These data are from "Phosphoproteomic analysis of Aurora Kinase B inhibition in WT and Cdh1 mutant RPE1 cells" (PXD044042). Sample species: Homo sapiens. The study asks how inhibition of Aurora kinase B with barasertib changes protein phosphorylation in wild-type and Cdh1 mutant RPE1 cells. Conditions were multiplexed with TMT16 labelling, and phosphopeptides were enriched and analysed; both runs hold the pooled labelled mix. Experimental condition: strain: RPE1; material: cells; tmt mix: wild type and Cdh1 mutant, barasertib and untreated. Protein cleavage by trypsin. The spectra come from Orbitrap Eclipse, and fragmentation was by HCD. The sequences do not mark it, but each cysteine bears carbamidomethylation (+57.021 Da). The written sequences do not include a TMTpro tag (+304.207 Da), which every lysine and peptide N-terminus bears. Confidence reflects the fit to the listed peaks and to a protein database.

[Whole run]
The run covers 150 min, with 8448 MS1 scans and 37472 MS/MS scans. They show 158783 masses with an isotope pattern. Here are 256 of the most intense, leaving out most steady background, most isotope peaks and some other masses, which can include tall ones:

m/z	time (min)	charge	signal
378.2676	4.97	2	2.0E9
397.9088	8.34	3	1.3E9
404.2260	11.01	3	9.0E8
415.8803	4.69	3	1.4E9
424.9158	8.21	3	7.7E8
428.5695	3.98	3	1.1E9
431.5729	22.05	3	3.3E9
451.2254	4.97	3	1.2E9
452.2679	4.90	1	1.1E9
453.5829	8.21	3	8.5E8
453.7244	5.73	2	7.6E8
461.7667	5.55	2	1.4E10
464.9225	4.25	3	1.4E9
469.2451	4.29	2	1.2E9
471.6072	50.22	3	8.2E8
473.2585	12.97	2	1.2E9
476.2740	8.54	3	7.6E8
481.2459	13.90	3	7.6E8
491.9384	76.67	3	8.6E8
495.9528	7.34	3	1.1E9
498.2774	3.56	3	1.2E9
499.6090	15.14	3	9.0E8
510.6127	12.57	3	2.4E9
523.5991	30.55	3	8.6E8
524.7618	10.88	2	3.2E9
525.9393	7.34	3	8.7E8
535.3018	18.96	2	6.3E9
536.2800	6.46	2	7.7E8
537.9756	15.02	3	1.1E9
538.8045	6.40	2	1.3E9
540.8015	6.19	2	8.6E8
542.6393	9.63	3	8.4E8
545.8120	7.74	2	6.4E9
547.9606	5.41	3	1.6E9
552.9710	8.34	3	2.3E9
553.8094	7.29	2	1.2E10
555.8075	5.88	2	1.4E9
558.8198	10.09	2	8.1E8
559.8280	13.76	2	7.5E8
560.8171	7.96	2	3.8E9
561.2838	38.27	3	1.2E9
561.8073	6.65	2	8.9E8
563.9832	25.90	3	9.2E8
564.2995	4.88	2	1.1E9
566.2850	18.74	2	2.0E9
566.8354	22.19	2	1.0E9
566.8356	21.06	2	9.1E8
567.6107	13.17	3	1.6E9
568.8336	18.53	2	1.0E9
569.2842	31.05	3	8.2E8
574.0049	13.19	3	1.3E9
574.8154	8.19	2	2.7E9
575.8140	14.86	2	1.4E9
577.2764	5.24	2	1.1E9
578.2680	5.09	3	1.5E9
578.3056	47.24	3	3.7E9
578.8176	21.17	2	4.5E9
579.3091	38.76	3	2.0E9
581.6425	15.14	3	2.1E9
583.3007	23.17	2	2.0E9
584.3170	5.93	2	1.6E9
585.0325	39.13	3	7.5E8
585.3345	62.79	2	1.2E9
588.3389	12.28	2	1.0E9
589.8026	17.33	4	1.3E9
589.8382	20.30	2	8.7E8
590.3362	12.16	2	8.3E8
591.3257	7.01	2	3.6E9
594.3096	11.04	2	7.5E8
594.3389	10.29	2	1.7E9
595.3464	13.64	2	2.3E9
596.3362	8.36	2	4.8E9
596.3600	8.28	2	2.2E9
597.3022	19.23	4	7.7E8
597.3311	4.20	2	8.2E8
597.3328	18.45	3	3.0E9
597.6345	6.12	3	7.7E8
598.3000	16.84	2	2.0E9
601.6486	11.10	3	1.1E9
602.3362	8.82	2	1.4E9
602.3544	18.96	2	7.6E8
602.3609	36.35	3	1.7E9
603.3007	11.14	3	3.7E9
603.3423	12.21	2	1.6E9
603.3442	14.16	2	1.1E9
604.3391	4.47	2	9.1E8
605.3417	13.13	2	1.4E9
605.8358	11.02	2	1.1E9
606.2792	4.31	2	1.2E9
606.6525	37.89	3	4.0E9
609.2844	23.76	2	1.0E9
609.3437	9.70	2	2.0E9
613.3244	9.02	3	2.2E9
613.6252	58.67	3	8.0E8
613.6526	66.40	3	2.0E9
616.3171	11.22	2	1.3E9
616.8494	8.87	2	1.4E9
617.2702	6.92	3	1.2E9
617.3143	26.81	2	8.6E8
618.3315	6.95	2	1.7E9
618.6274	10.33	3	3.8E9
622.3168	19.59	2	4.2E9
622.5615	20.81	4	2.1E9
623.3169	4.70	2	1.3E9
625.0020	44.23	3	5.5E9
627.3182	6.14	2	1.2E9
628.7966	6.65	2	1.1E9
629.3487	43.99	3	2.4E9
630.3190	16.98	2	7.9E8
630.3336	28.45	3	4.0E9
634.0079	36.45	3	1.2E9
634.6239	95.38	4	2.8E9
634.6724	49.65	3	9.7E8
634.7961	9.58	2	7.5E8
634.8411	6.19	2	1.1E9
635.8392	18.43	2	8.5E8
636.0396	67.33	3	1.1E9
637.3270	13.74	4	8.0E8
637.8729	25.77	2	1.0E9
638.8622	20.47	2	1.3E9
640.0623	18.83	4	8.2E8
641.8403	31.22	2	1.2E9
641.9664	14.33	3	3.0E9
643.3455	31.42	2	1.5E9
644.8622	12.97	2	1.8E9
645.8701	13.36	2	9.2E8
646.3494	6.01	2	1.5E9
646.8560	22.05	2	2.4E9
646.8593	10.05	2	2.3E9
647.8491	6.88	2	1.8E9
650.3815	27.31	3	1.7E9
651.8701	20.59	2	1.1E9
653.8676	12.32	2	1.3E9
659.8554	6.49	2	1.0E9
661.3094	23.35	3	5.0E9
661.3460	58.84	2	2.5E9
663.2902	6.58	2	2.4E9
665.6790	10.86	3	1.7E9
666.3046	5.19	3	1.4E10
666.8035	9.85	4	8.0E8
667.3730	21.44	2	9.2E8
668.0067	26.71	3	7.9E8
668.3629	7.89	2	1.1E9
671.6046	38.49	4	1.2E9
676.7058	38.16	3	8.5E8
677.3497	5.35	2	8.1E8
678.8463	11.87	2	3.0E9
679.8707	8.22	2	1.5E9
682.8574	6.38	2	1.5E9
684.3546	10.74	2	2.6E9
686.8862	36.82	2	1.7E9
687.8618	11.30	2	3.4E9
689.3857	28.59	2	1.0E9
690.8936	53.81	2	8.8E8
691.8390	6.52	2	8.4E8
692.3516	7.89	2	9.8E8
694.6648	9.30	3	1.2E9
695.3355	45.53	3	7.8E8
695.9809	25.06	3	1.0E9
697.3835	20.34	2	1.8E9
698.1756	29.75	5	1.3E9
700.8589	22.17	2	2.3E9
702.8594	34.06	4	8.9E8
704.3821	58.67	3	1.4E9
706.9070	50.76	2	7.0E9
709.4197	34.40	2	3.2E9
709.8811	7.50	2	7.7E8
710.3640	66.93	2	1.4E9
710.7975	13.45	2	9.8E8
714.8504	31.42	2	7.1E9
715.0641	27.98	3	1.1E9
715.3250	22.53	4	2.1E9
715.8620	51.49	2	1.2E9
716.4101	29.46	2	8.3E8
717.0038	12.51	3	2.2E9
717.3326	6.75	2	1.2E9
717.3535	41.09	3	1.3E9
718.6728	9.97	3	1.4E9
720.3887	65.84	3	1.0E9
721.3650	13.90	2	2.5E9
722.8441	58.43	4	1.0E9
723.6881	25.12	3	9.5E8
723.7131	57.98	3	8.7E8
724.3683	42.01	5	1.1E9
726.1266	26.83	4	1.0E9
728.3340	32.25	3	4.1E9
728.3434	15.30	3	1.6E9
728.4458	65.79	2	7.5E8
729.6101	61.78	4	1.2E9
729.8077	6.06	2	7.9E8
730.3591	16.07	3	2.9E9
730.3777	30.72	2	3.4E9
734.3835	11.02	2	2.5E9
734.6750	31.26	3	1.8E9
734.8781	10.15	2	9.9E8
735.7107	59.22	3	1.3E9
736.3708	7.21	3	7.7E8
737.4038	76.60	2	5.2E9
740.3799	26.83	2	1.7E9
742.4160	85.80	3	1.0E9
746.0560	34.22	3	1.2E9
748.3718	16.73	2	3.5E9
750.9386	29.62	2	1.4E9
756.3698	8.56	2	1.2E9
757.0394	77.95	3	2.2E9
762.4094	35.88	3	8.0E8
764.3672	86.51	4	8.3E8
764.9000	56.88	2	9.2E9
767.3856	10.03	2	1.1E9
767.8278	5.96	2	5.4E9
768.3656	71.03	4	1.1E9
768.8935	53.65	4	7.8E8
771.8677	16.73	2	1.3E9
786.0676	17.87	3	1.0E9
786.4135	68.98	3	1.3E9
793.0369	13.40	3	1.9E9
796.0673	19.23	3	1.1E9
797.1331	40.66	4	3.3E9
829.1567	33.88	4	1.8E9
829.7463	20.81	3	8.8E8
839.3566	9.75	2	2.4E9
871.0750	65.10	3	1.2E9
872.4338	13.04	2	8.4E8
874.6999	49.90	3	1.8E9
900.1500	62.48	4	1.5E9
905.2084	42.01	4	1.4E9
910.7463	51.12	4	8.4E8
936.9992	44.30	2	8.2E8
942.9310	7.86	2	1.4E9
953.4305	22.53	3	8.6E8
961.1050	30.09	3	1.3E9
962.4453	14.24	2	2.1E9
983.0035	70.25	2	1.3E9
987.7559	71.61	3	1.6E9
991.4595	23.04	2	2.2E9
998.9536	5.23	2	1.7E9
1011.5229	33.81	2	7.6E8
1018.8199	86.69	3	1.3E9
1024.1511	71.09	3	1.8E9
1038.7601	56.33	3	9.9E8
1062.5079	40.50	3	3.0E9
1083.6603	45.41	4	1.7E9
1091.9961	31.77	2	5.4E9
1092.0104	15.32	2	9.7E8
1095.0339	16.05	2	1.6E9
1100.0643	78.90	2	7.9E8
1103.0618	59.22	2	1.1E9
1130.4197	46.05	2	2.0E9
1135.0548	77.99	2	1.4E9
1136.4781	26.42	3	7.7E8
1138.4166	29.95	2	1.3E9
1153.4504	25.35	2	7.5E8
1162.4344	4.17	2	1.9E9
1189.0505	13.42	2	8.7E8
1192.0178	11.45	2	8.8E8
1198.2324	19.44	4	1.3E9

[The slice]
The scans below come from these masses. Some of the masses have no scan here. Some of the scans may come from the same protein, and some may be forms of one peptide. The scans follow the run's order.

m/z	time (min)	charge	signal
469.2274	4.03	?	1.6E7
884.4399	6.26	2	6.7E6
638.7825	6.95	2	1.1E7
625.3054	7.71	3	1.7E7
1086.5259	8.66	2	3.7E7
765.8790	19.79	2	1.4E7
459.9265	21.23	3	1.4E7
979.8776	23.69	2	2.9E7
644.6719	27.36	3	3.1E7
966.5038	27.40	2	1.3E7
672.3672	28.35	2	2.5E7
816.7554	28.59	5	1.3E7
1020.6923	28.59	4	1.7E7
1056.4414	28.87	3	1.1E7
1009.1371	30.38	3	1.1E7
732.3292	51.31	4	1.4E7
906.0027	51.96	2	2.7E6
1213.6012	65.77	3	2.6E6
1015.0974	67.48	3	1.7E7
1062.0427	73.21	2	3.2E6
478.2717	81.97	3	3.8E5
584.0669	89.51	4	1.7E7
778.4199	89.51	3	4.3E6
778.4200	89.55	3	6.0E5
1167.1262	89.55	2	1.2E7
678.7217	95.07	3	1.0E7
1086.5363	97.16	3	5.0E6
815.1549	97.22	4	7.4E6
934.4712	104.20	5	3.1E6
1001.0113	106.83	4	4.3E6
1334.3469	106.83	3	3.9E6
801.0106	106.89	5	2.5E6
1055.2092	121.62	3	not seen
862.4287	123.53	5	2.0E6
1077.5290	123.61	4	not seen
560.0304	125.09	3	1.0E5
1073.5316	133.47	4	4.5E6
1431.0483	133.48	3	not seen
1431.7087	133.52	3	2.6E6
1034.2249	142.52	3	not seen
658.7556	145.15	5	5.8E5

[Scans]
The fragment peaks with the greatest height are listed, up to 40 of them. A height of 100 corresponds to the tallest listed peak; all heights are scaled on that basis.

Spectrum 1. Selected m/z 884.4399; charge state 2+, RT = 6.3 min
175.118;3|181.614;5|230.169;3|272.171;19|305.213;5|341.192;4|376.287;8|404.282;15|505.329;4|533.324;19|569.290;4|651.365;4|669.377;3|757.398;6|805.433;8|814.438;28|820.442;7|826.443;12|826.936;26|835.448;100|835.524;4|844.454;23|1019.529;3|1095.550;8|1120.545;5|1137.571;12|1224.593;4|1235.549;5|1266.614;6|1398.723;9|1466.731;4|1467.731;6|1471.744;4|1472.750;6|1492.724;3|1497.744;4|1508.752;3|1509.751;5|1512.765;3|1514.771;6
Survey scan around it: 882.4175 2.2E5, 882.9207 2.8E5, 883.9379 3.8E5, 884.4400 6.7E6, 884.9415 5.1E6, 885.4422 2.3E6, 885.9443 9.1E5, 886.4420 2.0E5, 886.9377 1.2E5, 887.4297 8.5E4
Marked peaks: y1 at 175.118; y2 at 272.171; y11 at 1235.549; b1 at 404.282; b2 at 533.324; b7 at 1019.529; y3-H3PO4 at 341.192; y6-H3PO4 at 651.365; y11-H3PO4 at 1137.571; y11-H3PO4^2+ at 569.290; y12-H3PO4 at 1266.614; b11-H3PO4 at 1398.723; a1 at 376.287; a2 at 505.329; parent-H3PO4^2+ at 835.448; cleaved tag at 305.213
Hits:
1. VEPSSQSPGRS[Phospho]PR, fairly high
Protein: ELKS/Rab6-interacting/CAST family member 1 (ERC1, Q8IUD2)

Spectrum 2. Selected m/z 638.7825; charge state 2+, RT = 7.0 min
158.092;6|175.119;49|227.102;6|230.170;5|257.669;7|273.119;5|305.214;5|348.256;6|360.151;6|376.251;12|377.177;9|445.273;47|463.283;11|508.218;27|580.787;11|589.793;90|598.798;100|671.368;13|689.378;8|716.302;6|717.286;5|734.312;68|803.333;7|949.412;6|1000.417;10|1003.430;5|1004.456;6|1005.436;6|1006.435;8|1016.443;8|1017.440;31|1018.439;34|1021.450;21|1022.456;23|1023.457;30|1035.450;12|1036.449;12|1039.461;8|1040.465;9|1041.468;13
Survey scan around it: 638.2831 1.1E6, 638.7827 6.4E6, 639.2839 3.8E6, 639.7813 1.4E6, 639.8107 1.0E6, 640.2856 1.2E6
Marked peaks: y1 at 175.119; y3 at 377.177; y4 at 508.218; y6 at 734.312; b1 at 376.251; y1-NH3 at 158.092; y2-NH3 at 273.119; y3-NH3 at 360.151; y6-H2O at 716.302; y6-NH3 at 717.286; y7-H3PO4 at 803.333; b2-H3PO4 at 445.273; b4-H3PO4 at 671.368; a1 at 348.256; parent-H3PO4^2+ at 589.793; internal PE at 227.102; cleaved tag at 305.214
Hits:
1. AS[Phospho]PEMSDR, high
Protein: ELKS/Rab6-interacting/CAST family member 1 (ERC1, Q8IUD2)

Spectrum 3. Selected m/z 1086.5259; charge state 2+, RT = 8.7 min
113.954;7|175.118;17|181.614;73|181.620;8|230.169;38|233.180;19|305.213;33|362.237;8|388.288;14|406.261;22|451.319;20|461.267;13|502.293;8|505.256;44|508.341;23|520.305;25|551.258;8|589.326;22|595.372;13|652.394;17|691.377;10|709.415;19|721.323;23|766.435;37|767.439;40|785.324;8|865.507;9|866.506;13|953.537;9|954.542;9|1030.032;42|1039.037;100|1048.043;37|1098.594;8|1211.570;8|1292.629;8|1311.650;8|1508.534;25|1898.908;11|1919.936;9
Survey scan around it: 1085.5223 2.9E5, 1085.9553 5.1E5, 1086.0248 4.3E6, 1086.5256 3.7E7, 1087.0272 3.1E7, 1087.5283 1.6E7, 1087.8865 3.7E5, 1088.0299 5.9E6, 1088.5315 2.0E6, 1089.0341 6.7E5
Marked peaks: y1 at 451.319; y2 at 508.341; y3 at 595.372; y4 at 652.394; y5 at 709.415; y6 at 766.435; y7 at 865.507; b1 at 406.261; b2 at 520.305; b2-H2O at 502.293; b3-H3PO4 at 589.326; cleaved tag at 305.213
Hits:
1. TNS[Phospho]TGGSSGSSVGGGSGK, medium
2. TNST[Phospho]GGSSGSSVGGGSGK, very low
Protein: ELKS/Rab6-interacting/CAST family member 1 (ERC1, Q8IUD2)

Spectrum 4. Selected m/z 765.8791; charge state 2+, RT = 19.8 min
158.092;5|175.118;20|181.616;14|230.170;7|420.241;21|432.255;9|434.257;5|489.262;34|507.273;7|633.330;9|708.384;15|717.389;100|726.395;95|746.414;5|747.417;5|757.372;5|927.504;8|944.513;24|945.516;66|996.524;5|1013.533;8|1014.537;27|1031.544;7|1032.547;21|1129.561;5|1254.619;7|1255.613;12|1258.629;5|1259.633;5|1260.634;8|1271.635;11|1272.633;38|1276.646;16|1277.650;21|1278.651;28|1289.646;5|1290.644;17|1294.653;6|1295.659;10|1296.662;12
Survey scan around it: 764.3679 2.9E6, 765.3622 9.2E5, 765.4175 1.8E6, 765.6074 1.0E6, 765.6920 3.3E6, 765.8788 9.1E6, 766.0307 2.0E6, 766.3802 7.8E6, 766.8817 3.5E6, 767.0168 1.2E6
Marked peaks: y1 at 175.118; y4 at 432.255; y6 at 633.330; y7 at 746.414; y9 at 944.513; b1 at 420.241; y1-NH3 at 158.092; y10-H3PO4 at 1013.533; y10-H3PO4^2+ at 507.273; b2-H3PO4 at 489.262
Hits:
1. DS[Phospho]PTLSNSGIR, high
Protein: Endoplasmic reticulum transmembrane helix translocase (ATP13A1, Q9HD20)

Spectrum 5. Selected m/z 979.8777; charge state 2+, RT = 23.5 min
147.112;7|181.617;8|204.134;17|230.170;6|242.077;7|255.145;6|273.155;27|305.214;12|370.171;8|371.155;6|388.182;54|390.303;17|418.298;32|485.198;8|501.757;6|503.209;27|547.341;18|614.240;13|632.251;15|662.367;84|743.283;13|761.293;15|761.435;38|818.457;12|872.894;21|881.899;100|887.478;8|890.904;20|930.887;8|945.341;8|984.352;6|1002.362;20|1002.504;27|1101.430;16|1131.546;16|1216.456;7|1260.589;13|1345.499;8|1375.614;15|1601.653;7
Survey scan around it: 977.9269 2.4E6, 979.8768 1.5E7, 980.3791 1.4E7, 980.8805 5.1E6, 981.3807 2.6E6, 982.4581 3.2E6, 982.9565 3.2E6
Marked peaks: y7 at 945.341; y8 at 1002.362; b7 at 1101.430; y8-H2O at 984.352; parent-H3PO4^2+ at 930.887; cleaved tag at 305.214
Hits:
1. T[Phospho]SCSHGSSDY[Phospho]HTR, very low
2. TS[Phospho]CSHGSSDY[Phospho]HTR, very low
3. TSCS[Phospho]HGSSDY[Phospho]HTR, very low
Protein: E3 ubiquitin-protein ligase RNF19A (RNF19A, Q9NV58), if the peptide is right

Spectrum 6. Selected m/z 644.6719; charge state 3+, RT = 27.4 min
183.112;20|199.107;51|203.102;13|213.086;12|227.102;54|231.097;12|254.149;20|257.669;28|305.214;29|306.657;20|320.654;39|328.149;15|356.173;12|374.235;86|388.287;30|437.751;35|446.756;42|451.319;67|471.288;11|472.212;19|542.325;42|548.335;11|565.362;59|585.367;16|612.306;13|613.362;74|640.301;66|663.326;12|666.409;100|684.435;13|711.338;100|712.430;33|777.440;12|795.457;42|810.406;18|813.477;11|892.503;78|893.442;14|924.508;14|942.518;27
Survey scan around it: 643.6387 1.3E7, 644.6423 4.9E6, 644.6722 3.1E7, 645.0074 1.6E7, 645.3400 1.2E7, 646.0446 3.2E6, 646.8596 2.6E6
Marked peaks: y1 at 451.319; y2 at 565.362; y3 at 666.409; y4 at 795.457; y5 at 892.503; y5^2+ at 446.756; b1 at 472.212; b3 at 640.301; b4 at 711.338; b5 at 810.406; y2-NH3 at 548.335; y4-H2O at 777.440; y5-H2O^2+ at 437.751; b2-H3PO4 at 471.288; b3-H3PO4 at 542.325; b4-H3PO4 at 613.362; b5-H3PO4 at 712.430; b6-H3PO4 at 813.477; b6-H2O at 893.442; b7-H3PO4 at 942.518; a3 at 612.306; internal EP-CO at 199.107; internal TE-CO at 203.102; internal TE-H2O at 213.086; internal EP at 227.102; internal TE at 231.097; internal TEP at 328.149; cleaved tag at 305.214
Hits:
1. S[Phospho]PAAVTEPETNK, high
Protein: Katanin p60 ATPase-containing subunit A1 (KATNA1, O75449)

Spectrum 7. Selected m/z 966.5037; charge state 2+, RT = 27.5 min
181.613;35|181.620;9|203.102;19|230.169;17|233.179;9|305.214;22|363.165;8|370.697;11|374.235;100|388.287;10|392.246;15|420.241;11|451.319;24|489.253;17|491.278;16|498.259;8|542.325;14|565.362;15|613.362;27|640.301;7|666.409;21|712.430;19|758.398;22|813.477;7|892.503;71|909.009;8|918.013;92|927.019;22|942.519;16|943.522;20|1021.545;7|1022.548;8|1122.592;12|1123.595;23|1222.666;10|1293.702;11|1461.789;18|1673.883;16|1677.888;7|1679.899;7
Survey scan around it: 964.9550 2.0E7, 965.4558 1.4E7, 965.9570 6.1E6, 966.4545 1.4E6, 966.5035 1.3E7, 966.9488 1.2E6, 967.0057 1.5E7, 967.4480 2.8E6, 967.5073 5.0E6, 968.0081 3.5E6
The same neutral mass as scan 6, at another charge and at about the same time. Recurring here: that scan's b3, y1, y2, y3 and y5.
Marked peaks: y1 at 451.319; y2 at 565.362; y3 at 666.409; y5 at 892.503; y6 at 1021.545; y7 at 1122.592; b3 at 640.301; b3-H3PO4 at 542.325; b4-H3PO4 at 613.362; b5-H3PO4 at 712.430; b6-H3PO4 at 813.477; b7-H3PO4 at 942.519; cleaved tag at 305.214; y6 iso1 at 1022.548
Hits:
1. S[Phospho]PAAVTEPETNK, high
Protein: Katanin p60 ATPase-containing subunit A1 (KATNA1, O75449)

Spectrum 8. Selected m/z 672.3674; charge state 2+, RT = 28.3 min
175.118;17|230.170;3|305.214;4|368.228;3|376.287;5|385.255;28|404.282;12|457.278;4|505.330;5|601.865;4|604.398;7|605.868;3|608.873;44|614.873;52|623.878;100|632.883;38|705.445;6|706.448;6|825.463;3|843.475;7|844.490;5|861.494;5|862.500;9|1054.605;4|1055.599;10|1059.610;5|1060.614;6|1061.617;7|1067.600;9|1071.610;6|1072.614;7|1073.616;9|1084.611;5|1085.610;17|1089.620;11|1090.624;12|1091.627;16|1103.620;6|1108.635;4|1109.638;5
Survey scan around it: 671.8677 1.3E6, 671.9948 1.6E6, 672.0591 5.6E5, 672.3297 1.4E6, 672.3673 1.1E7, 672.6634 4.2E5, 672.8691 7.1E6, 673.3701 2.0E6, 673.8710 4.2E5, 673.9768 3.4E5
Marked peaks: y1 at 175.118; y3 at 385.255; b1 at 404.282; b2 at 505.330; b3 at 604.398; b4 at 705.445; y3-NH3 at 368.228; b6-H3PO4 at 861.494; a1 at 376.287; cleaved tag at 305.214
Hits:
1. VTVTSS[Phospho]PIR, medium
2. VTVTS[Phospho]SPIR, very low
Protein: Golgin-45 (BLZF1, Q9H2G9)

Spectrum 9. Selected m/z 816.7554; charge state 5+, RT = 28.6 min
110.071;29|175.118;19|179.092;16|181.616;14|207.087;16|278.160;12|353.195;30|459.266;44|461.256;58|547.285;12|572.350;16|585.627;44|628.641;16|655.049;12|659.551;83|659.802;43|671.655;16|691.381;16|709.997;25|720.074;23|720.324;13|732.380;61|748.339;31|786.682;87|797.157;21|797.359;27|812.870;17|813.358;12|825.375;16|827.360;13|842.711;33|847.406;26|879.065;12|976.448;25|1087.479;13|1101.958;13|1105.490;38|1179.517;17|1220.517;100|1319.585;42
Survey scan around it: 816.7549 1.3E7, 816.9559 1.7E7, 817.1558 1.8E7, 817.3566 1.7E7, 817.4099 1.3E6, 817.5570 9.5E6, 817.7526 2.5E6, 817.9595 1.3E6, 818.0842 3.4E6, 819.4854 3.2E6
Marked peaks: y1 at 175.118; y4 at 459.266; y5 at 572.350; y6 at 732.380; y7 at 847.406; y8 at 976.448; y9 at 1105.490; y10 at 1220.517; y11 at 1319.585; b3^2+ at 353.195; b6^2+ at 691.381; b6^3+ at 461.256; b8^3+ at 547.285; b9^3+ at 585.627; b10^3+ at 628.641; b11^3+ at 671.655; b12^3+ at 709.997; b13^3+ at 748.339; b14^2+ at 1179.517; b14^3+ at 786.682; y9-H2O at 1087.479; y14-H3PO4^2+ at 812.870; parent-H3PO4^5+ at 797.157; imm H at 110.071; parent-H3PO4^5+ iso1 at 797.359
Hits:
1. REDKEDEEDEEDDDVS[Phospho]HVDEEDCLGVQR, high
Protein: Peroxisomal membrane protein PEX14 (PEX14, O75381)

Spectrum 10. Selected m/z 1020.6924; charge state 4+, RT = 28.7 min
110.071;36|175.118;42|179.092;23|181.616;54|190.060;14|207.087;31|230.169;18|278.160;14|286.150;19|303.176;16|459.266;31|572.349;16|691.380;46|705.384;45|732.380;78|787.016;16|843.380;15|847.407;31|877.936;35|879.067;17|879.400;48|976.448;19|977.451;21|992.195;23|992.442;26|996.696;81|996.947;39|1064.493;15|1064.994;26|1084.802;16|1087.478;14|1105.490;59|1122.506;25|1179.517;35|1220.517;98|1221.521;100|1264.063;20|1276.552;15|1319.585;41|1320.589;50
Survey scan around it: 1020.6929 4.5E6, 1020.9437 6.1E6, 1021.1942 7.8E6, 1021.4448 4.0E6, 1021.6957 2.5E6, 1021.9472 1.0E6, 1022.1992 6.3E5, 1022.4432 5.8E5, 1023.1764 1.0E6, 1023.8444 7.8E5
Same neutral mass as scan 9, in a different charge state and at about the same time. Recurring here: scan 9's y4, y5, y6, y7, y8, y9, y10 and y11.
Marked peaks: y1 at 175.118; y2 at 303.176; y4 at 459.266; y5 at 572.349; y6 at 732.380; y7 at 847.407; y8 at 976.448; y9 at 1105.490; y10 at 1220.517; y11 at 1319.585; b3 at 705.384; b6^2+ at 691.380; b9^2+ at 877.936; b12^2+ at 1064.493; b14^2+ at 1179.517; y2-NH3 at 286.150; y9-H2O at 1087.478; imm H at 110.071; y8 iso1 at 977.451; b12^2+ iso1 at 1064.994; y10 iso1 at 1221.521; y11 iso1 at 1320.589
Hits:
1. REDKEDEEDEEDDDVS[Phospho]HVDEEDCLGVQR, high
Protein: Peroxisomal membrane protein PEX14 (PEX14, O75381)

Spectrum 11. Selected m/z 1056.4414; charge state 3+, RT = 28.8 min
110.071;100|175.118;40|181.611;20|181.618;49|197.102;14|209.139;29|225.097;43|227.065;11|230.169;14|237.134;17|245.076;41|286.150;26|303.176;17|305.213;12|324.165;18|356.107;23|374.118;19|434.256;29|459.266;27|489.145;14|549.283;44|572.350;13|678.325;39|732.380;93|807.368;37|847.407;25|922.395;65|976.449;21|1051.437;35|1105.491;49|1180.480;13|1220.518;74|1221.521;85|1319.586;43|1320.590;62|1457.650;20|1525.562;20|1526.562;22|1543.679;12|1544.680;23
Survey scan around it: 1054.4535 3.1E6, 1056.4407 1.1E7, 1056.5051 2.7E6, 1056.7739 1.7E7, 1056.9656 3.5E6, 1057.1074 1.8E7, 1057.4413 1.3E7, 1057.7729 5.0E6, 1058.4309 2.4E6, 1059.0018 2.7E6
Against scan 10, the neutral mass is about 912.44 Da lighter. Shared peaks include scan 10's y4, y5, y6, y7, y8, y9, y10 and y11.
Marked peaks: y1 at 175.118; y2 at 303.176; y4 at 459.266; y5 at 572.350; y6 at 732.380; y7 at 847.407; y8 at 976.449; y9 at 1105.491; y10 at 1220.518; y11 at 1319.586; y13 at 1543.679; b1 at 434.256; b2 at 549.283; b3 at 678.325; b4 at 807.368; b5 at 922.395; b6 at 1051.437; b7 at 1180.480; b10 at 1525.562; y2-NH3 at 286.150; internal SH-CO at 197.102; internal HV-CO at 209.139; internal SH at 225.097; internal DE-H2O at 227.065; internal HV at 237.134; internal DE at 245.076; internal VSH at 324.165; internal DEE-H2O at 356.107; internal DEE at 374.118; internal DEED at 489.145; imm H at 110.071; cleaved tag at 305.213; y10 iso1 at 1221.521; y11 iso1 at 1320.590; b10 iso1 at 1526.562
Hits:
1. EDEEDEEDDDVSHVDEEDCLGVQR, high
Protein: Peroxisomal membrane protein PEX14 (PEX14, O75381)

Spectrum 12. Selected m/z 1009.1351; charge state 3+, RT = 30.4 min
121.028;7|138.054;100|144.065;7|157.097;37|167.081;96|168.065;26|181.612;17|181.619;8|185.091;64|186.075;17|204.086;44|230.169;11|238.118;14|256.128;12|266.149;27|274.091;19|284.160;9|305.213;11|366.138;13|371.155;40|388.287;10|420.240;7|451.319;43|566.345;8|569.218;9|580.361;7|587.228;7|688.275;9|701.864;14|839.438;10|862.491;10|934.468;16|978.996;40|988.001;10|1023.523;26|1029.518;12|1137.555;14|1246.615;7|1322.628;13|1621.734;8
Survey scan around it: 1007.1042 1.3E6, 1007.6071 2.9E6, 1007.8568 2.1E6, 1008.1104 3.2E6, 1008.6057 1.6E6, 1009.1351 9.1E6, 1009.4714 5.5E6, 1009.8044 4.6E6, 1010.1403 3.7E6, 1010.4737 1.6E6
Marked peaks: no ion series assigned
Hits: unassigned

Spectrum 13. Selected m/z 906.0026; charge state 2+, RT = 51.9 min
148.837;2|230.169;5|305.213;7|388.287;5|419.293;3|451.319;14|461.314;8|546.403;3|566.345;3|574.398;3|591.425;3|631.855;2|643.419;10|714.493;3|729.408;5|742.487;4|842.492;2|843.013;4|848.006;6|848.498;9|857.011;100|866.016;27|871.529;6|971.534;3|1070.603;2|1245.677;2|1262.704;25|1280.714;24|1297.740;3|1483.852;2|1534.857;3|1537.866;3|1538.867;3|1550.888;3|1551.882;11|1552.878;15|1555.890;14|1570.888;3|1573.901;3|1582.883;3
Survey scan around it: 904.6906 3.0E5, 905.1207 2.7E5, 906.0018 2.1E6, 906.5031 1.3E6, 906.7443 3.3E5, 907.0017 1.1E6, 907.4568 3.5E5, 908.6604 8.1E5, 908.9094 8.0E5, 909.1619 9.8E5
Marked peaks: y1 at 451.319; y2 at 566.345; y3 at 729.408; y4 at 842.492; y5 at 971.534; y6 at 1070.603; b1 at 461.314; b2 at 574.398; b3-H3PO4 at 643.419; b4-H3PO4 at 742.487; b5-H3PO4 at 871.529; b8-H3PO4 at 1262.704; b8-H3PO4^2+ at 631.855; a2 at 546.403; parent-H3PO4^2+ at 857.011; cleaved tag at 305.213
Hits:
1. RLS[Phospho]VEIYDK, high
Protein: Potassium channel subfamily K member 2 (KCNK2, O95069)

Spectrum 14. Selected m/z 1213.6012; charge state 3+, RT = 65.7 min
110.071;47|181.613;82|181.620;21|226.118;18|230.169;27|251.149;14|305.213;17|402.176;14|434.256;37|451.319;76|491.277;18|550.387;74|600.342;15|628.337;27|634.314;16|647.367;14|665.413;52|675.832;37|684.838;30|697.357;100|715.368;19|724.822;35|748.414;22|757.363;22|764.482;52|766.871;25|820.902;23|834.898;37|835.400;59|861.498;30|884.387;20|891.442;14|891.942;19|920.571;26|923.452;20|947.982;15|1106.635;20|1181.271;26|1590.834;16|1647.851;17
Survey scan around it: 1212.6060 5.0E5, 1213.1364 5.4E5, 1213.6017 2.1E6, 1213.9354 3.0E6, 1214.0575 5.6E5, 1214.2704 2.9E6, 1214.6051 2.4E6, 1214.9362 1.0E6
Marked peaks: y1 at 451.319; y2 at 550.387; y3 at 665.413; y4 at 764.482; y6 at 920.571; y8 at 1106.635; b1 at 434.256; b2 at 491.277; b3 at 628.337; b4 at 715.368; b4-H2O at 697.357; b6-H2O at 923.452; b10-H3PO4^2+ at 634.314; b11-H3PO4^2+ at 684.838; b11-H2O^2+ at 724.822; b13-H3PO4^2+ at 834.898; b14-H3PO4^2+ at 891.442; b15-H3PO4^2+ at 947.982; a3 at 600.342; internal PQ at 226.118; internal HL at 251.149; internal TYH at 402.176; imm H at 110.071; cleaved tag at 305.213; b13-H3PO4^2+ iso1 at 835.400; b14-H3PO4^2+ iso1 at 891.942
Hits:
1. EGHSPEGS[Phospho]TVTYHLLGPQEEGEGVVDVK, low
2. EGHSPEGST[Phospho]VTYHLLGPQEEGEGVVDVK, very low
3. EGHS[Phospho]PEGSTVTYHLLGPQEEGEGVVDVK, very low
Protein: Peroxisomal membrane protein PEX14 (PEX14, O75381)

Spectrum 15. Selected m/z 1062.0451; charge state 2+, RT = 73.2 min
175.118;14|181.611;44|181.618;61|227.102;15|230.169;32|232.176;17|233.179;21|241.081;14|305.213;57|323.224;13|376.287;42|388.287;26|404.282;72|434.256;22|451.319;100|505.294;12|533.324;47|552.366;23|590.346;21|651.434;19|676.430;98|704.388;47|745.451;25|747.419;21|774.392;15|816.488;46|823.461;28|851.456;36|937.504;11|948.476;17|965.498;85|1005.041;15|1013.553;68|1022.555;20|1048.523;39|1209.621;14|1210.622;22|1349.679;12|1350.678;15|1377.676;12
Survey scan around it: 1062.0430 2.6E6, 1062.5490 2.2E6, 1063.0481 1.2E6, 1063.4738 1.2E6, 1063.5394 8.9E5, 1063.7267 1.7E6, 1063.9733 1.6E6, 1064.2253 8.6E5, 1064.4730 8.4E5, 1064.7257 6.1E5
Marked peaks: y1 at 451.319; y3 at 676.430; b1 at 404.282; b2 at 533.324; b3 at 590.346; b4 at 704.388; b5 at 851.456; b6 at 965.498; b8 at 1209.621; y4-H3PO4 at 745.451; y5-H3PO4 at 816.488; b6-NH3 at 948.476; b10-H3PO4 at 1349.679; a1 at 376.287; a5 at 823.461; a6 at 937.504; cleaved tag at 305.213; b10-H3PO4 iso1 at 1350.678
Hits:
1. VEGNFNPFAS[Phospho]PQK, high
Protein: Protein ILRUN (ILRUN, Q9H6K1)

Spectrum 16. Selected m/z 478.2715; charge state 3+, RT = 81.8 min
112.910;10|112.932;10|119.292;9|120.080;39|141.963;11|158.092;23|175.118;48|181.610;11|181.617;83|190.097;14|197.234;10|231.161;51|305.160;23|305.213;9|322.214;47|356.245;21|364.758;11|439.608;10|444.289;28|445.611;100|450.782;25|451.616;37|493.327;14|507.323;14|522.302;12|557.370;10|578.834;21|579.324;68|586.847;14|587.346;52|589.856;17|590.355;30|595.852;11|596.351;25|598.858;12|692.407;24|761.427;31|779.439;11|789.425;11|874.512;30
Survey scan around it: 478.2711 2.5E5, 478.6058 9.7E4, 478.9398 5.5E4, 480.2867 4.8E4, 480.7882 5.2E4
Marked peaks: y1 at 175.118; y4 at 522.302; y5 at 579.324; y6 at 692.407; b1^2+ at 231.161; y1-NH3 at 158.092; y2-NH3 at 305.160; y7-H3PO4 at 761.427; y8-H3PO4 at 874.512; b2-NH3 at 557.370; b3-H3PO4^2+ at 322.214; b6-H3PO4^2+ at 450.782; b7-H3PO4^2+ at 507.323; parent-H3PO4^3+ at 445.611; imm F at 120.080; cleaved tag at 305.213
Hits:
1. RIS[Phospho]IGSLFR, high
Protein: E3 ubiquitin-protein ligase RNF19A (RNF19A, Q9NV58)

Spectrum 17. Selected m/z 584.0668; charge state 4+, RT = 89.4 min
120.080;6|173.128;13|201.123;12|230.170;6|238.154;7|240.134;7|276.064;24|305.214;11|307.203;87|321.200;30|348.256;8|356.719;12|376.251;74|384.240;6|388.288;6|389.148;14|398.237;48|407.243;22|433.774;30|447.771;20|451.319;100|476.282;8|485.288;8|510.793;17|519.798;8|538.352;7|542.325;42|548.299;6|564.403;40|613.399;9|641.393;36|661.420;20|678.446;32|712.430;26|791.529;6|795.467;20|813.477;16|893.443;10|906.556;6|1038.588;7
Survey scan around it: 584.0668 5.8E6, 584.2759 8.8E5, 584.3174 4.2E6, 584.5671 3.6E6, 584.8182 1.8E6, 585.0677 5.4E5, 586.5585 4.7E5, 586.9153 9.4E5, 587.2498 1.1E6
Marked peaks: y1 at 451.319; y2 at 564.403; y3 at 678.446; y4 at 791.529; y5 at 906.556; b1 at 376.251; y3-NH3 at 661.420; b3-H3PO4 at 542.325; b4-H3PO4 at 641.393; b5-H3PO4 at 712.430; b6-H3PO4 at 813.477; b6-H2O at 893.443; a1 at 348.256; internal TV-CO at 173.128; internal TV at 201.123; internal CD at 276.064; internal ICD at 389.148; cleaved tag at 305.214
Hits:
1. APS[Phospho]VATVGSICDLNLK, high
Protein: Filamin-B (FLNB, O75369)

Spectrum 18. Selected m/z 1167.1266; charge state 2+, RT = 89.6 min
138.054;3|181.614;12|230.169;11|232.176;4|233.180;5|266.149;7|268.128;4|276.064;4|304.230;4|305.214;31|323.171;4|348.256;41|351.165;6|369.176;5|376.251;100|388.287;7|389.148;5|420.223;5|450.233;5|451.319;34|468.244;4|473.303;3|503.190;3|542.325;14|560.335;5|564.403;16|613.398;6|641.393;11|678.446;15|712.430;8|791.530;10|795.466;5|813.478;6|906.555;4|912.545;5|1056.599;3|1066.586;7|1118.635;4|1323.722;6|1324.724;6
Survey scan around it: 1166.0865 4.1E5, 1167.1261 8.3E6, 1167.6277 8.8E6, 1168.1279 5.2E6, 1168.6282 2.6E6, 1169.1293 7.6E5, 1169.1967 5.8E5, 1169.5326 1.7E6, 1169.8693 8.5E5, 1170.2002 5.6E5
The same neutral mass as scan 17, in a different charge state and at about the same time. The peaks in common include scan 17's b1, y1, y2, y3, y4 and y5.
Marked peaks: y1 at 451.319; y2 at 564.403; y3 at 678.446; y4 at 791.530; y5 at 906.555; y6 at 1066.586; y9 at 1323.722; b1 at 376.251; b2 at 473.303; b3-H3PO4 at 542.325; b4-H3PO4 at 641.393; b5-H3PO4 at 712.430; b6-H3PO4 at 813.478; b7-H3PO4 at 912.545; b9-H3PO4 at 1056.599; a1 at 348.256; internal CD at 276.064; internal ICD at 389.148; internal CDLN at 503.190; cleaved tag at 305.214; y9 iso1 at 1324.724
Hits:
1. APS[Phospho]VATVGSICDLNLK, fairly high
2. APSVAT[Phospho]VGSICDLNLK, very low
Protein: Filamin-B (FLNB, O75369)

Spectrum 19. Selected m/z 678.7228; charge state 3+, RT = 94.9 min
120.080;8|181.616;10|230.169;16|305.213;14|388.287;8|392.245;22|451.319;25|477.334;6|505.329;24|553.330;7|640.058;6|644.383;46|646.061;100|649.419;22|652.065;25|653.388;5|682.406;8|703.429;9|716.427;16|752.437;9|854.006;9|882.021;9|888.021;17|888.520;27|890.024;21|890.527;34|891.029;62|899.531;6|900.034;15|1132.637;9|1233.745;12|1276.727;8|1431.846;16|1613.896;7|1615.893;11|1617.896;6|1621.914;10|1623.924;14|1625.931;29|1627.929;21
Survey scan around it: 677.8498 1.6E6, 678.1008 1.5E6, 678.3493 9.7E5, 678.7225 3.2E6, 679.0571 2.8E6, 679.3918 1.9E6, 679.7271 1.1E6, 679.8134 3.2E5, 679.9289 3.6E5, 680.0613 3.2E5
Marked peaks: no ion series assigned
Hits: not identified

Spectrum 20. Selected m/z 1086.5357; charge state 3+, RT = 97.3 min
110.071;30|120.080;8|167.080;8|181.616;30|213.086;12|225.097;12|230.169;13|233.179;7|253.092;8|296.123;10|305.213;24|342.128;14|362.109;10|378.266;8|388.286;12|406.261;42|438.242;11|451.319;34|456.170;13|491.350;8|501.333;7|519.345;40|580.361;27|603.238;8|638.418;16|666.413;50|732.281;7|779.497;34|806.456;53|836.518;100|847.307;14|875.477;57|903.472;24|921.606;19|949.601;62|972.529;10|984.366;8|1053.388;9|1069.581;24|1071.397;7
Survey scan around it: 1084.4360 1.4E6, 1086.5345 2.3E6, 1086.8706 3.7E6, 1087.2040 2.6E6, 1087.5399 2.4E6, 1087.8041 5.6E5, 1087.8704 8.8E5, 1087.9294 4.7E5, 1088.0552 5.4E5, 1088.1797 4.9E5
Marked peaks: y1 at 451.319; y2 at 580.361; y4 at 806.456; b1 at 406.261; b2 at 519.345; b3 at 666.413; b4 at 779.497; b5 at 836.518; b6 at 949.601; y5-H3PO4 at 875.477; y5-H3PO4^2+ at 438.242; y6-H3PO4 at 972.529; y7-H3PO4 at 1069.581; b2-H2O at 501.333; a1 at 378.266; a2 at 491.350; a3 at 638.418; a6 at 921.606; internal PD at 213.086; internal HS at 225.097; internal DH at 253.092; internal PDE at 342.128; internal PPS[Phospho] at 362.109; internal PDEN at 456.170; internal PDENF at 603.238; internal PDENFE at 732.281; imm H at 110.071; imm F at 120.080; cleaved tag at 305.213
Hits:
1. TLFLGIPDENFEDHSAPPS[Phospho]PEEK, high
Protein: Mitogen-activated protein kinase kinase kinase 5 (MAP3K5, Q99683)

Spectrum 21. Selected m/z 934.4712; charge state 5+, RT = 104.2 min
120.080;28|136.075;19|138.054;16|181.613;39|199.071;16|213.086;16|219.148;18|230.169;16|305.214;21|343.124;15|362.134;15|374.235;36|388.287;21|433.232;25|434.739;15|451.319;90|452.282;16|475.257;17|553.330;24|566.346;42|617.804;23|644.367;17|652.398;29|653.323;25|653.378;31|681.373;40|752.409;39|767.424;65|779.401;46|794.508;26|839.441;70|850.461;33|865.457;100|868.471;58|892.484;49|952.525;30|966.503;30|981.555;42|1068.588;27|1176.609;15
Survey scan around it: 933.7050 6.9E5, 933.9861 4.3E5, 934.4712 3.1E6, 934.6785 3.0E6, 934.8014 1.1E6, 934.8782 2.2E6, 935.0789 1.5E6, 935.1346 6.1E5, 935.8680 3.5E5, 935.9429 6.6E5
Marked peaks: y1 at 451.319; y2 at 566.346; y3 at 653.378; y5 at 865.457; y5^2+ at 433.232; y6 at 966.503; b1 at 452.282; b2 at 553.330; b3 at 652.398; b4 at 767.424; b5 at 868.471; b6 at 981.555; b7 at 1068.588; y8-NH3 at 1176.609; b5-H2O at 850.461; internal DP at 213.086; internal VFVE at 475.257; imm F at 120.080; cleaved tag at 305.214
Hits:
1. FTVDTISAGQGDVMVFVEDPEGN[Deamidated]KEEAQVTPDSDK, low
2. FTVDTISAGQ[Deamidated]GDVMVFVEDPEGNKEEAQVTPDSDK, very low
3. FTVDTISAGQGDVMVFVEDPEGNKEEAQVTPDSDK with an M+1 precursor, very low
Protein: Filamin-B (FLNB, O75369)

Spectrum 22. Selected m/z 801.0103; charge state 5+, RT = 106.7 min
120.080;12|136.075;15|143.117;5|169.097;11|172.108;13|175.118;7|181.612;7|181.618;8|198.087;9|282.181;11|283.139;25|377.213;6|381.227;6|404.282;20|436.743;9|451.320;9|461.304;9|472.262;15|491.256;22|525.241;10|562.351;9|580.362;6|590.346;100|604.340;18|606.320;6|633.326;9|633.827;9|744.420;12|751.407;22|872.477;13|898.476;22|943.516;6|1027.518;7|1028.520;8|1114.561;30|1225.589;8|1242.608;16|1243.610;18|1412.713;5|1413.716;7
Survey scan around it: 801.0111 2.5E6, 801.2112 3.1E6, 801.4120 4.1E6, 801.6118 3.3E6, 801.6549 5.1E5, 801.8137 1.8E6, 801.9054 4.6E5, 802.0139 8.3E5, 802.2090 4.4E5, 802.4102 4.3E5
Marked peaks: y1 at 175.118; y3 at 377.213; y4 at 491.256; y5 at 604.340; y6 at 751.407; y7 at 898.476; y8 at 1027.518; y10 at 1242.608; y12 at 1412.713; b1 at 404.282; b2 at 461.304; b3 at 590.346; b5 at 744.420; b6 at 872.477; b7 at 943.516; y10-NH3 at 1225.589; a3 at 562.351; internal PA at 169.097; internal PAL at 282.181; internal PGQ at 283.139; internal PGQAGN at 525.241; imm F at 120.080; imm Y at 136.075; y8 iso1 at 1028.520; y10 iso1 at 1243.610; y12 iso1 at 1413.716
Hits:
1. VGEPGQAGNPALVSAYGTGLEGGTTGIQSEFFINTTR, fairly high
Protein: Filamin-B (FLNB, O75369)

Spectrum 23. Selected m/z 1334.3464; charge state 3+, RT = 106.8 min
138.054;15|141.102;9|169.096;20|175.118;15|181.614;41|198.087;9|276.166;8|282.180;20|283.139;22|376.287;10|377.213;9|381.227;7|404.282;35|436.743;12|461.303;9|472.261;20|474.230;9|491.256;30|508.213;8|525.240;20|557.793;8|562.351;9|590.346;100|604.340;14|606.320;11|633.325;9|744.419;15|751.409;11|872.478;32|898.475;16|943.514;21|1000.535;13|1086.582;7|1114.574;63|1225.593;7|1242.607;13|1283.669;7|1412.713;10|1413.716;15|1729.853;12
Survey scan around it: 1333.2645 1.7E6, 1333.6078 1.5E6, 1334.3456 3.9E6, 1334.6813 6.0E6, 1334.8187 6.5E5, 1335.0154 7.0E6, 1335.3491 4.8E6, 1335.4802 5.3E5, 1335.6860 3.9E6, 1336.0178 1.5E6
The same neutral mass as scan 22, at another charge and at about the same time. Recurring here: that scan's y1, y3, y4, y5, y6, y7, y10 and y12.
Marked peaks: y1 at 175.118; y2 at 276.166; y3 at 377.213; y4 at 491.256; y5 at 604.340; y6 at 751.409; y7 at 898.475; y10 at 1242.607; y12 at 1412.713; b1 at 404.282; b2 at 461.303; b3 at 590.346; b5 at 744.419; b6 at 872.478; b7 at 943.514; b8 at 1000.535; b9 at 1114.574; y4-NH3 at 474.230; a1 at 376.287; a3 at 562.351; a9 at 1086.582; internal PA-CO at 141.102; internal PA at 169.096; internal PAL at 282.180; internal PGQ at 283.139; internal PGQAGN at 525.240; y12 iso1 at 1413.716
Hits:
1. VGEPGQAGNPALVSAYGTGLEGGTTGIQSEFFINTTR, fairly high
Protein: Filamin-B (FLNB, O75369)

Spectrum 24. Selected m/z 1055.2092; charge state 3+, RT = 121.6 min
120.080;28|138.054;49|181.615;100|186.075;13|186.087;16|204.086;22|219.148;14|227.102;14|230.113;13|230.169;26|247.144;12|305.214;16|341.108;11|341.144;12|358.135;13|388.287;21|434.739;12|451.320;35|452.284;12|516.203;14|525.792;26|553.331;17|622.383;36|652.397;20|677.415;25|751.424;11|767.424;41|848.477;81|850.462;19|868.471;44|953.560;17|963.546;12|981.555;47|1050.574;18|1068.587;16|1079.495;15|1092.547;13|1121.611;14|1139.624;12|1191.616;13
Marked peaks: y1 at 451.320; y3 at 622.383; y4 at 751.424; y5 at 848.477; y7 at 1092.547; y8 at 1191.616; b1 at 452.284; b2 at 553.331; b3 at 652.397; b4 at 767.424; b5 at 868.471; b6 at 981.555; b7 at 1068.587; b8 at 1139.624; b5-H2O at 850.462; b6-H2O at 963.546; b7-H2O at 1050.574; b8-H2O at 1121.611; a6 at 953.560; internal GQ at 186.087; internal VF-CO at 219.148; internal PE at 227.102; internal VF at 247.144; internal GQGD at 358.135; imm F at 120.080; cleaved tag at 305.214
Hits:
1. FTVDTISAGQGDVMVFVEDPEGNK, high
Protein: Filamin-B (FLNB, O75369)

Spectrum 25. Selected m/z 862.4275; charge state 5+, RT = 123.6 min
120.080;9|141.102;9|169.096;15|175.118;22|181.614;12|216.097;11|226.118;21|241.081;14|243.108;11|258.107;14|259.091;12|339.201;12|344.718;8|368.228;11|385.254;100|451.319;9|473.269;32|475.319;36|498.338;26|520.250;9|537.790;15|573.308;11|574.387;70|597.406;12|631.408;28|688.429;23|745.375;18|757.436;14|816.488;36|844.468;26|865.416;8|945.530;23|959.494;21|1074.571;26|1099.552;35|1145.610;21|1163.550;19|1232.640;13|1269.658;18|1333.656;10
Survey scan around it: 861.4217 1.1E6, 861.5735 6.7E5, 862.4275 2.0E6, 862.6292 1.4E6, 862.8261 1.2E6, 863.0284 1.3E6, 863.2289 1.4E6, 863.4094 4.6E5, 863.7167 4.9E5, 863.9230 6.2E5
Marked peaks: y1 at 175.118; y3 at 385.254; y4 at 498.338; y5 at 597.406; y6 at 757.436; y7 at 844.468; y8 at 959.494; y10 at 1163.550; y12 at 1333.656; b2 at 475.319; b3 at 574.387; b4 at 631.408; b5 at 688.429; b6 at 816.488; b7 at 945.530; b8 at 1074.571; b9 at 1145.610; b10 at 1232.640; y3-NH3 at 368.228; y10-CH4SO at 1099.552; y12-CH4SO at 1269.658; internal PA-CO at 141.102; internal PA at 169.096; internal SQ at 216.097; internal PAG at 226.118; internal EE-H2O at 241.081; internal GGQ at 243.108; internal QE at 258.107; internal EE at 259.091; internal AGLP at 339.201; imm F at 120.080
Hits:
1. GLVGGQEEASQEAGLPAGAGPS[Phospho]PTFPALGIGM[Oxidation]DSCVIPLR with an M+1 precursor, medium
2. GLVGGQEEASQEAGLPAGAGPSPT[Phospho]FPALGIGM[Oxidation]DSCVIPLR with an M+1 precursor, very low
Protein: Selenide, water dikinase 2 (SEPHS2, Q99611)

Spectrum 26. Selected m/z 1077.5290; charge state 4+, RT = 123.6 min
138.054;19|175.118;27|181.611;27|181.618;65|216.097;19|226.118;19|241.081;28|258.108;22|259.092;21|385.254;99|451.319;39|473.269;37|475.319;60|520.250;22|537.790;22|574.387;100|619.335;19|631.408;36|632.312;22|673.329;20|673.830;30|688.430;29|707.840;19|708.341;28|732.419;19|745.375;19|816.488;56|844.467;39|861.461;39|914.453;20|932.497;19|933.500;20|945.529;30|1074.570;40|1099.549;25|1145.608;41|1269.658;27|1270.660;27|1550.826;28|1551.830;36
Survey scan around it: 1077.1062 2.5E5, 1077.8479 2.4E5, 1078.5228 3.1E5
Marked peaks: y1 at 175.118; y3 at 385.254; y7 at 844.467; b2 at 475.319; b3 at 574.387; b4 at 631.408; b5 at 688.430; b6 at 816.488; b7 at 945.529; b8 at 1074.570; b9 at 1145.608; y10-CH4SO at 1099.549; y12-CH4SO at 1269.658; y15-CH4SO at 1550.826; internal SQ at 216.097; internal PAG at 226.118; internal EE-H2O at 241.081; internal QE at 258.108; internal EE at 259.092; y12-CH4SO iso1 at 1270.660; y15-CH4SO iso1 at 1551.830
Hits:
1. GLVGGQEEASQEAGLPAGAGPS[Phospho]PTFPALGIGM[Oxidation]DSCVIPLR, medium
2. GLVGGQEEASQEAGLPAGAGPSPT[Phospho]FPALGIGM[Oxidation]DSCVIPLR, very low
Protein: Selenide, water dikinase 2 (SEPHS2, Q99611)
Probably co-isolated: AQDIEAGDGTTSVVIIAGSLLDSCTK, 3+, precursor 1077.25. Ions: y1 at 451.319; b3 at 619.335; b4 at 732.419; b5 at 861.461; y5 at 914.453; b6 at 932.497

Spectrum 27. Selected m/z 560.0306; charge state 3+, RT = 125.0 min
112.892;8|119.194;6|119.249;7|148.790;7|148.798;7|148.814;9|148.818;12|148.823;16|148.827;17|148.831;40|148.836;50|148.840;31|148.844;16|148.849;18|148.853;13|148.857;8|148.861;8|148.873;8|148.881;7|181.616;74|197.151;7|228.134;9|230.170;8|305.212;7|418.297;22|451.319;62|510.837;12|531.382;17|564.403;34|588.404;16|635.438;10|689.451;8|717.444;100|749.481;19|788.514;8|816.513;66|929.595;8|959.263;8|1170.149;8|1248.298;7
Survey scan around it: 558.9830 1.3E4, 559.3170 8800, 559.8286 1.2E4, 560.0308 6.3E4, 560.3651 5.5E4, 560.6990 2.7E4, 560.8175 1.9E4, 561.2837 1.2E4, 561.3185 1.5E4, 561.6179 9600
Marked peaks: no ion series assigned
Hits: unidentified

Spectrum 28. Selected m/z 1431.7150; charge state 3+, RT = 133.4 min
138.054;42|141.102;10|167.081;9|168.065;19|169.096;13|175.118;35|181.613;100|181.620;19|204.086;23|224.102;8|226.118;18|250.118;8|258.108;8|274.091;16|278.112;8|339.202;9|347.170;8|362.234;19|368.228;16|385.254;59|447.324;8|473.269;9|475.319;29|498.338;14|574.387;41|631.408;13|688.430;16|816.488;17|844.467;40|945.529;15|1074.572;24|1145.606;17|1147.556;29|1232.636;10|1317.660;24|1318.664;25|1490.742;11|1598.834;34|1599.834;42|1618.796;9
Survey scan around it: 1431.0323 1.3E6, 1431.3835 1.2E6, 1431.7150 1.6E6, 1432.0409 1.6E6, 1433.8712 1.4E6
Marked peaks: y1 at 175.118; y3 at 385.254; y4 at 498.338; y7 at 844.467; y10 at 1147.556; y12 at 1317.660; y15 at 1598.834; b1 at 362.234; b2 at 475.319; b3 at 574.387; b4 at 631.408; b5 at 688.430; b6 at 816.488; b7 at 945.529; b8 at 1074.572; b9 at 1145.606; b10 at 1232.636; y3-NH3 at 368.228; a2 at 447.324; internal PA-CO at 141.102; internal PA at 169.096; internal PAG at 226.118; internal QE at 258.108; internal AGLP at 339.202; y12 iso1 at 1318.664; y15 iso1 at 1599.834
Hits:
1. GLVGGQEEASQEAGLPAGAGPS[Phospho]PTFPALGIGMDSCVIPLR with an M+2 precursor, medium
2. GLVGGQEEASQEAGLPAGAGPSPT[Phospho]FPALGIGMDSCVIPLR with an M+2 precursor, very low
Protein: Selenide, water dikinase 2 (SEPHS2, Q99611)

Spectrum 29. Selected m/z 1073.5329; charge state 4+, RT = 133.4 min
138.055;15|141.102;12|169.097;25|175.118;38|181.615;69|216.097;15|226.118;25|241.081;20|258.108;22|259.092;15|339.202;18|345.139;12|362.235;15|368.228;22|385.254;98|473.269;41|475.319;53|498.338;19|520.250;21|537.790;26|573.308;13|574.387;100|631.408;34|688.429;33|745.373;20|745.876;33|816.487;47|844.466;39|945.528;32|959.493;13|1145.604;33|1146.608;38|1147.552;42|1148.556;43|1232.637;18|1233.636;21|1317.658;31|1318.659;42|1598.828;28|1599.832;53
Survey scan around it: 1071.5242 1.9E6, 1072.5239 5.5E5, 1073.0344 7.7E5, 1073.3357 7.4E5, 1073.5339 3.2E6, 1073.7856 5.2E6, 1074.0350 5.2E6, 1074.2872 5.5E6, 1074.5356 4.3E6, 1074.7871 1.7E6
Marked peaks: y1 at 175.118; y3 at 385.254; y4 at 498.338; y7 at 844.466; y8 at 959.493; y10 at 1147.552; y12 at 1317.658; y15 at 1598.828; b1 at 362.235; b2 at 475.319; b3 at 574.387; b4 at 631.408; b5 at 688.429; b6 at 816.487; b7 at 945.528; b9 at 1145.604; b10 at 1232.637; y3-NH3 at 368.228; internal PA-CO at 141.102; internal PA at 169.097; internal SQ at 216.097; internal PAG at 226.118; internal EE-H2O at 241.081; internal QE at 258.108; internal EE at 259.092; internal AGLP at 339.202; internal SQE at 345.139; b9 iso1 at 1146.608; y10 iso1 at 1148.556; b10 iso1 at 1233.636; y12 iso1 at 1318.659; y15 iso1 at 1599.832
Hits:
1. GLVGGQEEASQEAGLPAGAGPS[Phospho]PTFPALGIGMDSCVIPLR, medium
2. GLVGGQEEASQEAGLPAGAGPSPT[Phospho]FPALGIGMDSCVIPLR, very low
Protein: Selenide, water dikinase 2 (SEPHS2, Q99611)

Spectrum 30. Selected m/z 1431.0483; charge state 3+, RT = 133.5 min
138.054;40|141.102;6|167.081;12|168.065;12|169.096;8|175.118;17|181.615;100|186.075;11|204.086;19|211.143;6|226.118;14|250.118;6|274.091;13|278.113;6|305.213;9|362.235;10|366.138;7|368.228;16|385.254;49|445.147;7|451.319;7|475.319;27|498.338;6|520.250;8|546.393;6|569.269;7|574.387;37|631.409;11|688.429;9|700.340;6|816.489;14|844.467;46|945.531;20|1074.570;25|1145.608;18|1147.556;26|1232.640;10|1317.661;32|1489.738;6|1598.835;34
Marked peaks: y1 at 175.118; y3 at 385.254; y4 at 498.338; y7 at 844.467; y10 at 1147.556; y12 at 1317.661; y15 at 1598.835; b1 at 362.235; b2 at 475.319; b3 at 574.387; b4 at 631.409; b5 at 688.429; b6 at 816.489; b7 at 945.531; b8 at 1074.570; b9 at 1145.608; b10 at 1232.640; b12 at 1489.738; y3-NH3 at 368.228; a3 at 546.393; internal PA-CO at 141.102; internal PA at 169.096; internal LP at 211.143; internal PAG at 226.118; cleaved tag at 305.213
Hits:
1. GLVGGQEEASQEAGLPAGAGPS[Phospho]PTFPALGIGMDSCVIPLR, medium
2. GLVGGQEEASQEAGLPAGAGPSPT[Phospho]FPALGIGMDSCVIPLR, very low
Protein: Selenide, water dikinase 2 (SEPHS2, Q99611)

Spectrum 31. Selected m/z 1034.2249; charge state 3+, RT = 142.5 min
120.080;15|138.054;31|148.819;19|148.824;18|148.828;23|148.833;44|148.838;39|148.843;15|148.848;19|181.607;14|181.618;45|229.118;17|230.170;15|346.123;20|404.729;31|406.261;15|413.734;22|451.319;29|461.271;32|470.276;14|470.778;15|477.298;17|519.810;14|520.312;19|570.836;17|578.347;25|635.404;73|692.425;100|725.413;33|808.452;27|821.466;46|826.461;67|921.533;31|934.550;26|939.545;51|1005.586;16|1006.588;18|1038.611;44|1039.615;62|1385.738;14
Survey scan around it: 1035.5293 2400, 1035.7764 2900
Marked peaks: y1 at 451.319; y3 at 635.404; y4 at 692.425; y5 at 821.466; y6 at 934.550; y7 at 1005.586; b1 at 406.261; b2 at 477.298; b3 at 578.347; b4 at 725.413; b5 at 826.461; b6 at 939.545; b7 at 1038.611; b5-H2O at 808.452; b6-H2O at 921.533; internal LD at 229.118; internal TED at 346.123; imm F at 120.080; y7 iso1 at 1006.588
Hits:
1. TATFTIVTEDAGEGGLDLAIEGPSK, high
Protein: Filamin-B (FLNB, O75369)

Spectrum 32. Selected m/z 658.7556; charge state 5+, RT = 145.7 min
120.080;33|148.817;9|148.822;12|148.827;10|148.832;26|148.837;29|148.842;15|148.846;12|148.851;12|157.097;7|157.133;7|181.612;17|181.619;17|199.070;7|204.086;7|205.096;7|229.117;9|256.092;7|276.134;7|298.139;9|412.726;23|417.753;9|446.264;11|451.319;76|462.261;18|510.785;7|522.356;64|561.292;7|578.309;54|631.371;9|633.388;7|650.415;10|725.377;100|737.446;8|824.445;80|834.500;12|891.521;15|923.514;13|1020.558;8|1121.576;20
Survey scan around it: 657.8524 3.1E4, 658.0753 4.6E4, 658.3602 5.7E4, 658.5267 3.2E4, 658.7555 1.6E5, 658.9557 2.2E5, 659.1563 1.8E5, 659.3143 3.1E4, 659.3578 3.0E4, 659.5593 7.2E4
Marked peaks: y1 at 451.319; y2 at 522.356; y3 at 650.415; y4 at 737.446; y5 at 834.500; y5^2+ at 417.753; y6 at 891.521; y6^2+ at 446.264; y7 at 1020.558; y7^2+ at 510.785; b3 at 578.309; b4 at 725.377; b5 at 824.445; b6 at 923.514; y3-NH3 at 633.388; b8-H2O at 1121.576; internal VG at 157.097; internal GF at 205.096; internal VE at 229.117; internal GFA at 276.134; imm F at 120.080
Hits:
1. SADFVVESIGSEVGSLGFAIEGPSQAK, fairly high
Protein: Filamin-B (FLNB, O75369)

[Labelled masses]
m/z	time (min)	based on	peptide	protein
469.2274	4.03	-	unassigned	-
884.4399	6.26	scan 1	VEPSSQSPGRS[Phospho]PR	ERC1
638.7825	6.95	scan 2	AS[Phospho]PEMSDR	ERC1
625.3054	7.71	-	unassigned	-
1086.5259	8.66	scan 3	TNS[Phospho]TGGSSGSSVGGGSGK (site uncertain)	ERC1
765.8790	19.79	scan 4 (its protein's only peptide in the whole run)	DS[Phospho]PTLSNSGIR	ATP13A1 (rests on one peptide)
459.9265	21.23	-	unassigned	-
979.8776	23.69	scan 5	T[Phospho]SCSHGSSDY[Phospho]HTR (only a guess)	RNF19A, if the peptide is right
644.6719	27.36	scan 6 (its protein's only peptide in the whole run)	S[Phospho]PAAVTEPETNK	KATNA1 (rests on one peptide)
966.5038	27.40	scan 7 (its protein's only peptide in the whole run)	S[Phospho]PAAVTEPETNK	KATNA1 (rests on one peptide)
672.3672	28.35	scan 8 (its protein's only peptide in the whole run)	VTVTSS[Phospho]PIR (site uncertain)	BLZF1 (rests on one peptide)
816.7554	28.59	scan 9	REDKEDEEDEEDDDVS[Phospho]HVDEEDCLGVQR	PEX14
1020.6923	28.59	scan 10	REDKEDEEDEEDDDVS[Phospho]HVDEEDCLGVQR	PEX14
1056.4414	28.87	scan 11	EDEEDEEDDDVSHVDEEDCLGVQR	PEX14
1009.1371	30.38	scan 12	unassigned	-
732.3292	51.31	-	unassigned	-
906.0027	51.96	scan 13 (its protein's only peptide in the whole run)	RLS[Phospho]VEIYDK	KCNK2 (rests on one peptide)
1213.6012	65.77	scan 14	EGHSPEGS[Phospho]TVTYHLLGPQEEGEGVVDVK (site uncertain)	PEX14
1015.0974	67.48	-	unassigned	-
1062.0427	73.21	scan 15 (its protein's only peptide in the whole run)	VEGNFNPFAS[Phospho]PQK	ILRUN (rests on one peptide)
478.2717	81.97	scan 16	RIS[Phospho]IGSLFR	RNF19A
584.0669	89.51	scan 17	APS[Phospho]VATVGSICDLNLK	FLNB
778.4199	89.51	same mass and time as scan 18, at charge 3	APS[Phospho]VATVGSICDLNLK (site uncertain)	FLNB
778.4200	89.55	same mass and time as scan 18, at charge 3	APS[Phospho]VATVGSICDLNLK (site uncertain)	FLNB
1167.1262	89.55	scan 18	APS[Phospho]VATVGSICDLNLK (site uncertain)	FLNB
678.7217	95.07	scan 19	unassigned	-
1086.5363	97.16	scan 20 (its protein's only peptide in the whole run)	TLFLGIPDENFEDHSAPPS[Phospho]PEEK	MAP3K5 (rests on one peptide)
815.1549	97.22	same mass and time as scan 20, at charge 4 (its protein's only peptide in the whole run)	TLFLGIPDENFEDHSAPPS[Phospho]PEEK	MAP3K5 (rests on one peptide)
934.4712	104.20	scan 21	FTVDTISAGQGDVMVFVEDPEGN[Deamidated]KEEAQVTPDSDK (uncertain)	FLNB
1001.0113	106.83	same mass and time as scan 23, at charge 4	VGEPGQAGNPALVSAYGTGLEGGTTGIQSEFFINTTR	FLNB
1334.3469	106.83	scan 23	VGEPGQAGNPALVSAYGTGLEGGTTGIQSEFFINTTR	FLNB
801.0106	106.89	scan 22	VGEPGQAGNPALVSAYGTGLEGGTTGIQSEFFINTTR	FLNB
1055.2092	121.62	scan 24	FTVDTISAGQGDVMVFVEDPEGNK	FLNB
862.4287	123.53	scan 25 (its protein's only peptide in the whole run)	GLVGGQEEASQEAGLPAGAGPS[Phospho]PTFPALGIGM[Oxidation]DSCVIPLR with an M+1 precursor (site uncertain)	SEPHS2 (rests on one peptide)
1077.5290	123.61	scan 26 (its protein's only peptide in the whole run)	GLVGGQEEASQEAGLPAGAGPS[Phospho]PTFPALGIGM[Oxidation]DSCVIPLR (site uncertain)	SEPHS2 (rests on one peptide)
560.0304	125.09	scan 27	unassigned	-
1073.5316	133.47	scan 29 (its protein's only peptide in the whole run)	GLVGGQEEASQEAGLPAGAGPS[Phospho]PTFPALGIGMDSCVIPLR (site uncertain)	SEPHS2 (rests on one peptide)
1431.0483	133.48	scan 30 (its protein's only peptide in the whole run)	GLVGGQEEASQEAGLPAGAGPS[Phospho]PTFPALGIGMDSCVIPLR (site uncertain)	SEPHS2 (rests on one peptide)
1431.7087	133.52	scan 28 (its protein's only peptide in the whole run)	GLVGGQEEASQEAGLPAGAGPS[Phospho]PTFPALGIGMDSCVIPLR with an M+2 precursor (site uncertain)	SEPHS2 (rests on one peptide)
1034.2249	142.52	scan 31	TATFTIVTEDAGEGGLDLAIEGPSK	FLNB
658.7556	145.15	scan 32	SADFVVESIGSEVGSLGFAIEGPSQAK	FLNB

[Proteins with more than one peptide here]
- Scans 1, 2 and 3: 3 peptides of ELKS/Rab6-interacting/CAST family member 1 (ERC1, Q8IUD2). These scans cover residues 11-23, 35-52 and 729-736 of its 1116 residues.
- Scans 9, 10, 11 and 14: 3 peptides of Peroxisomal membrane protein PEX14 (PEX14, O75381). These scans cover residues 279-306 and 320-347 of its 377 residues.
- Scans 17, 18, 21, 22, 23, 24, 31 and 32: 6 peptides of Filamin-B (FLNB, O75369). These scans cover residues 277-311, 567-593, 1839-1863, 2105-2120 and 2375-2411 of its 2602 residues.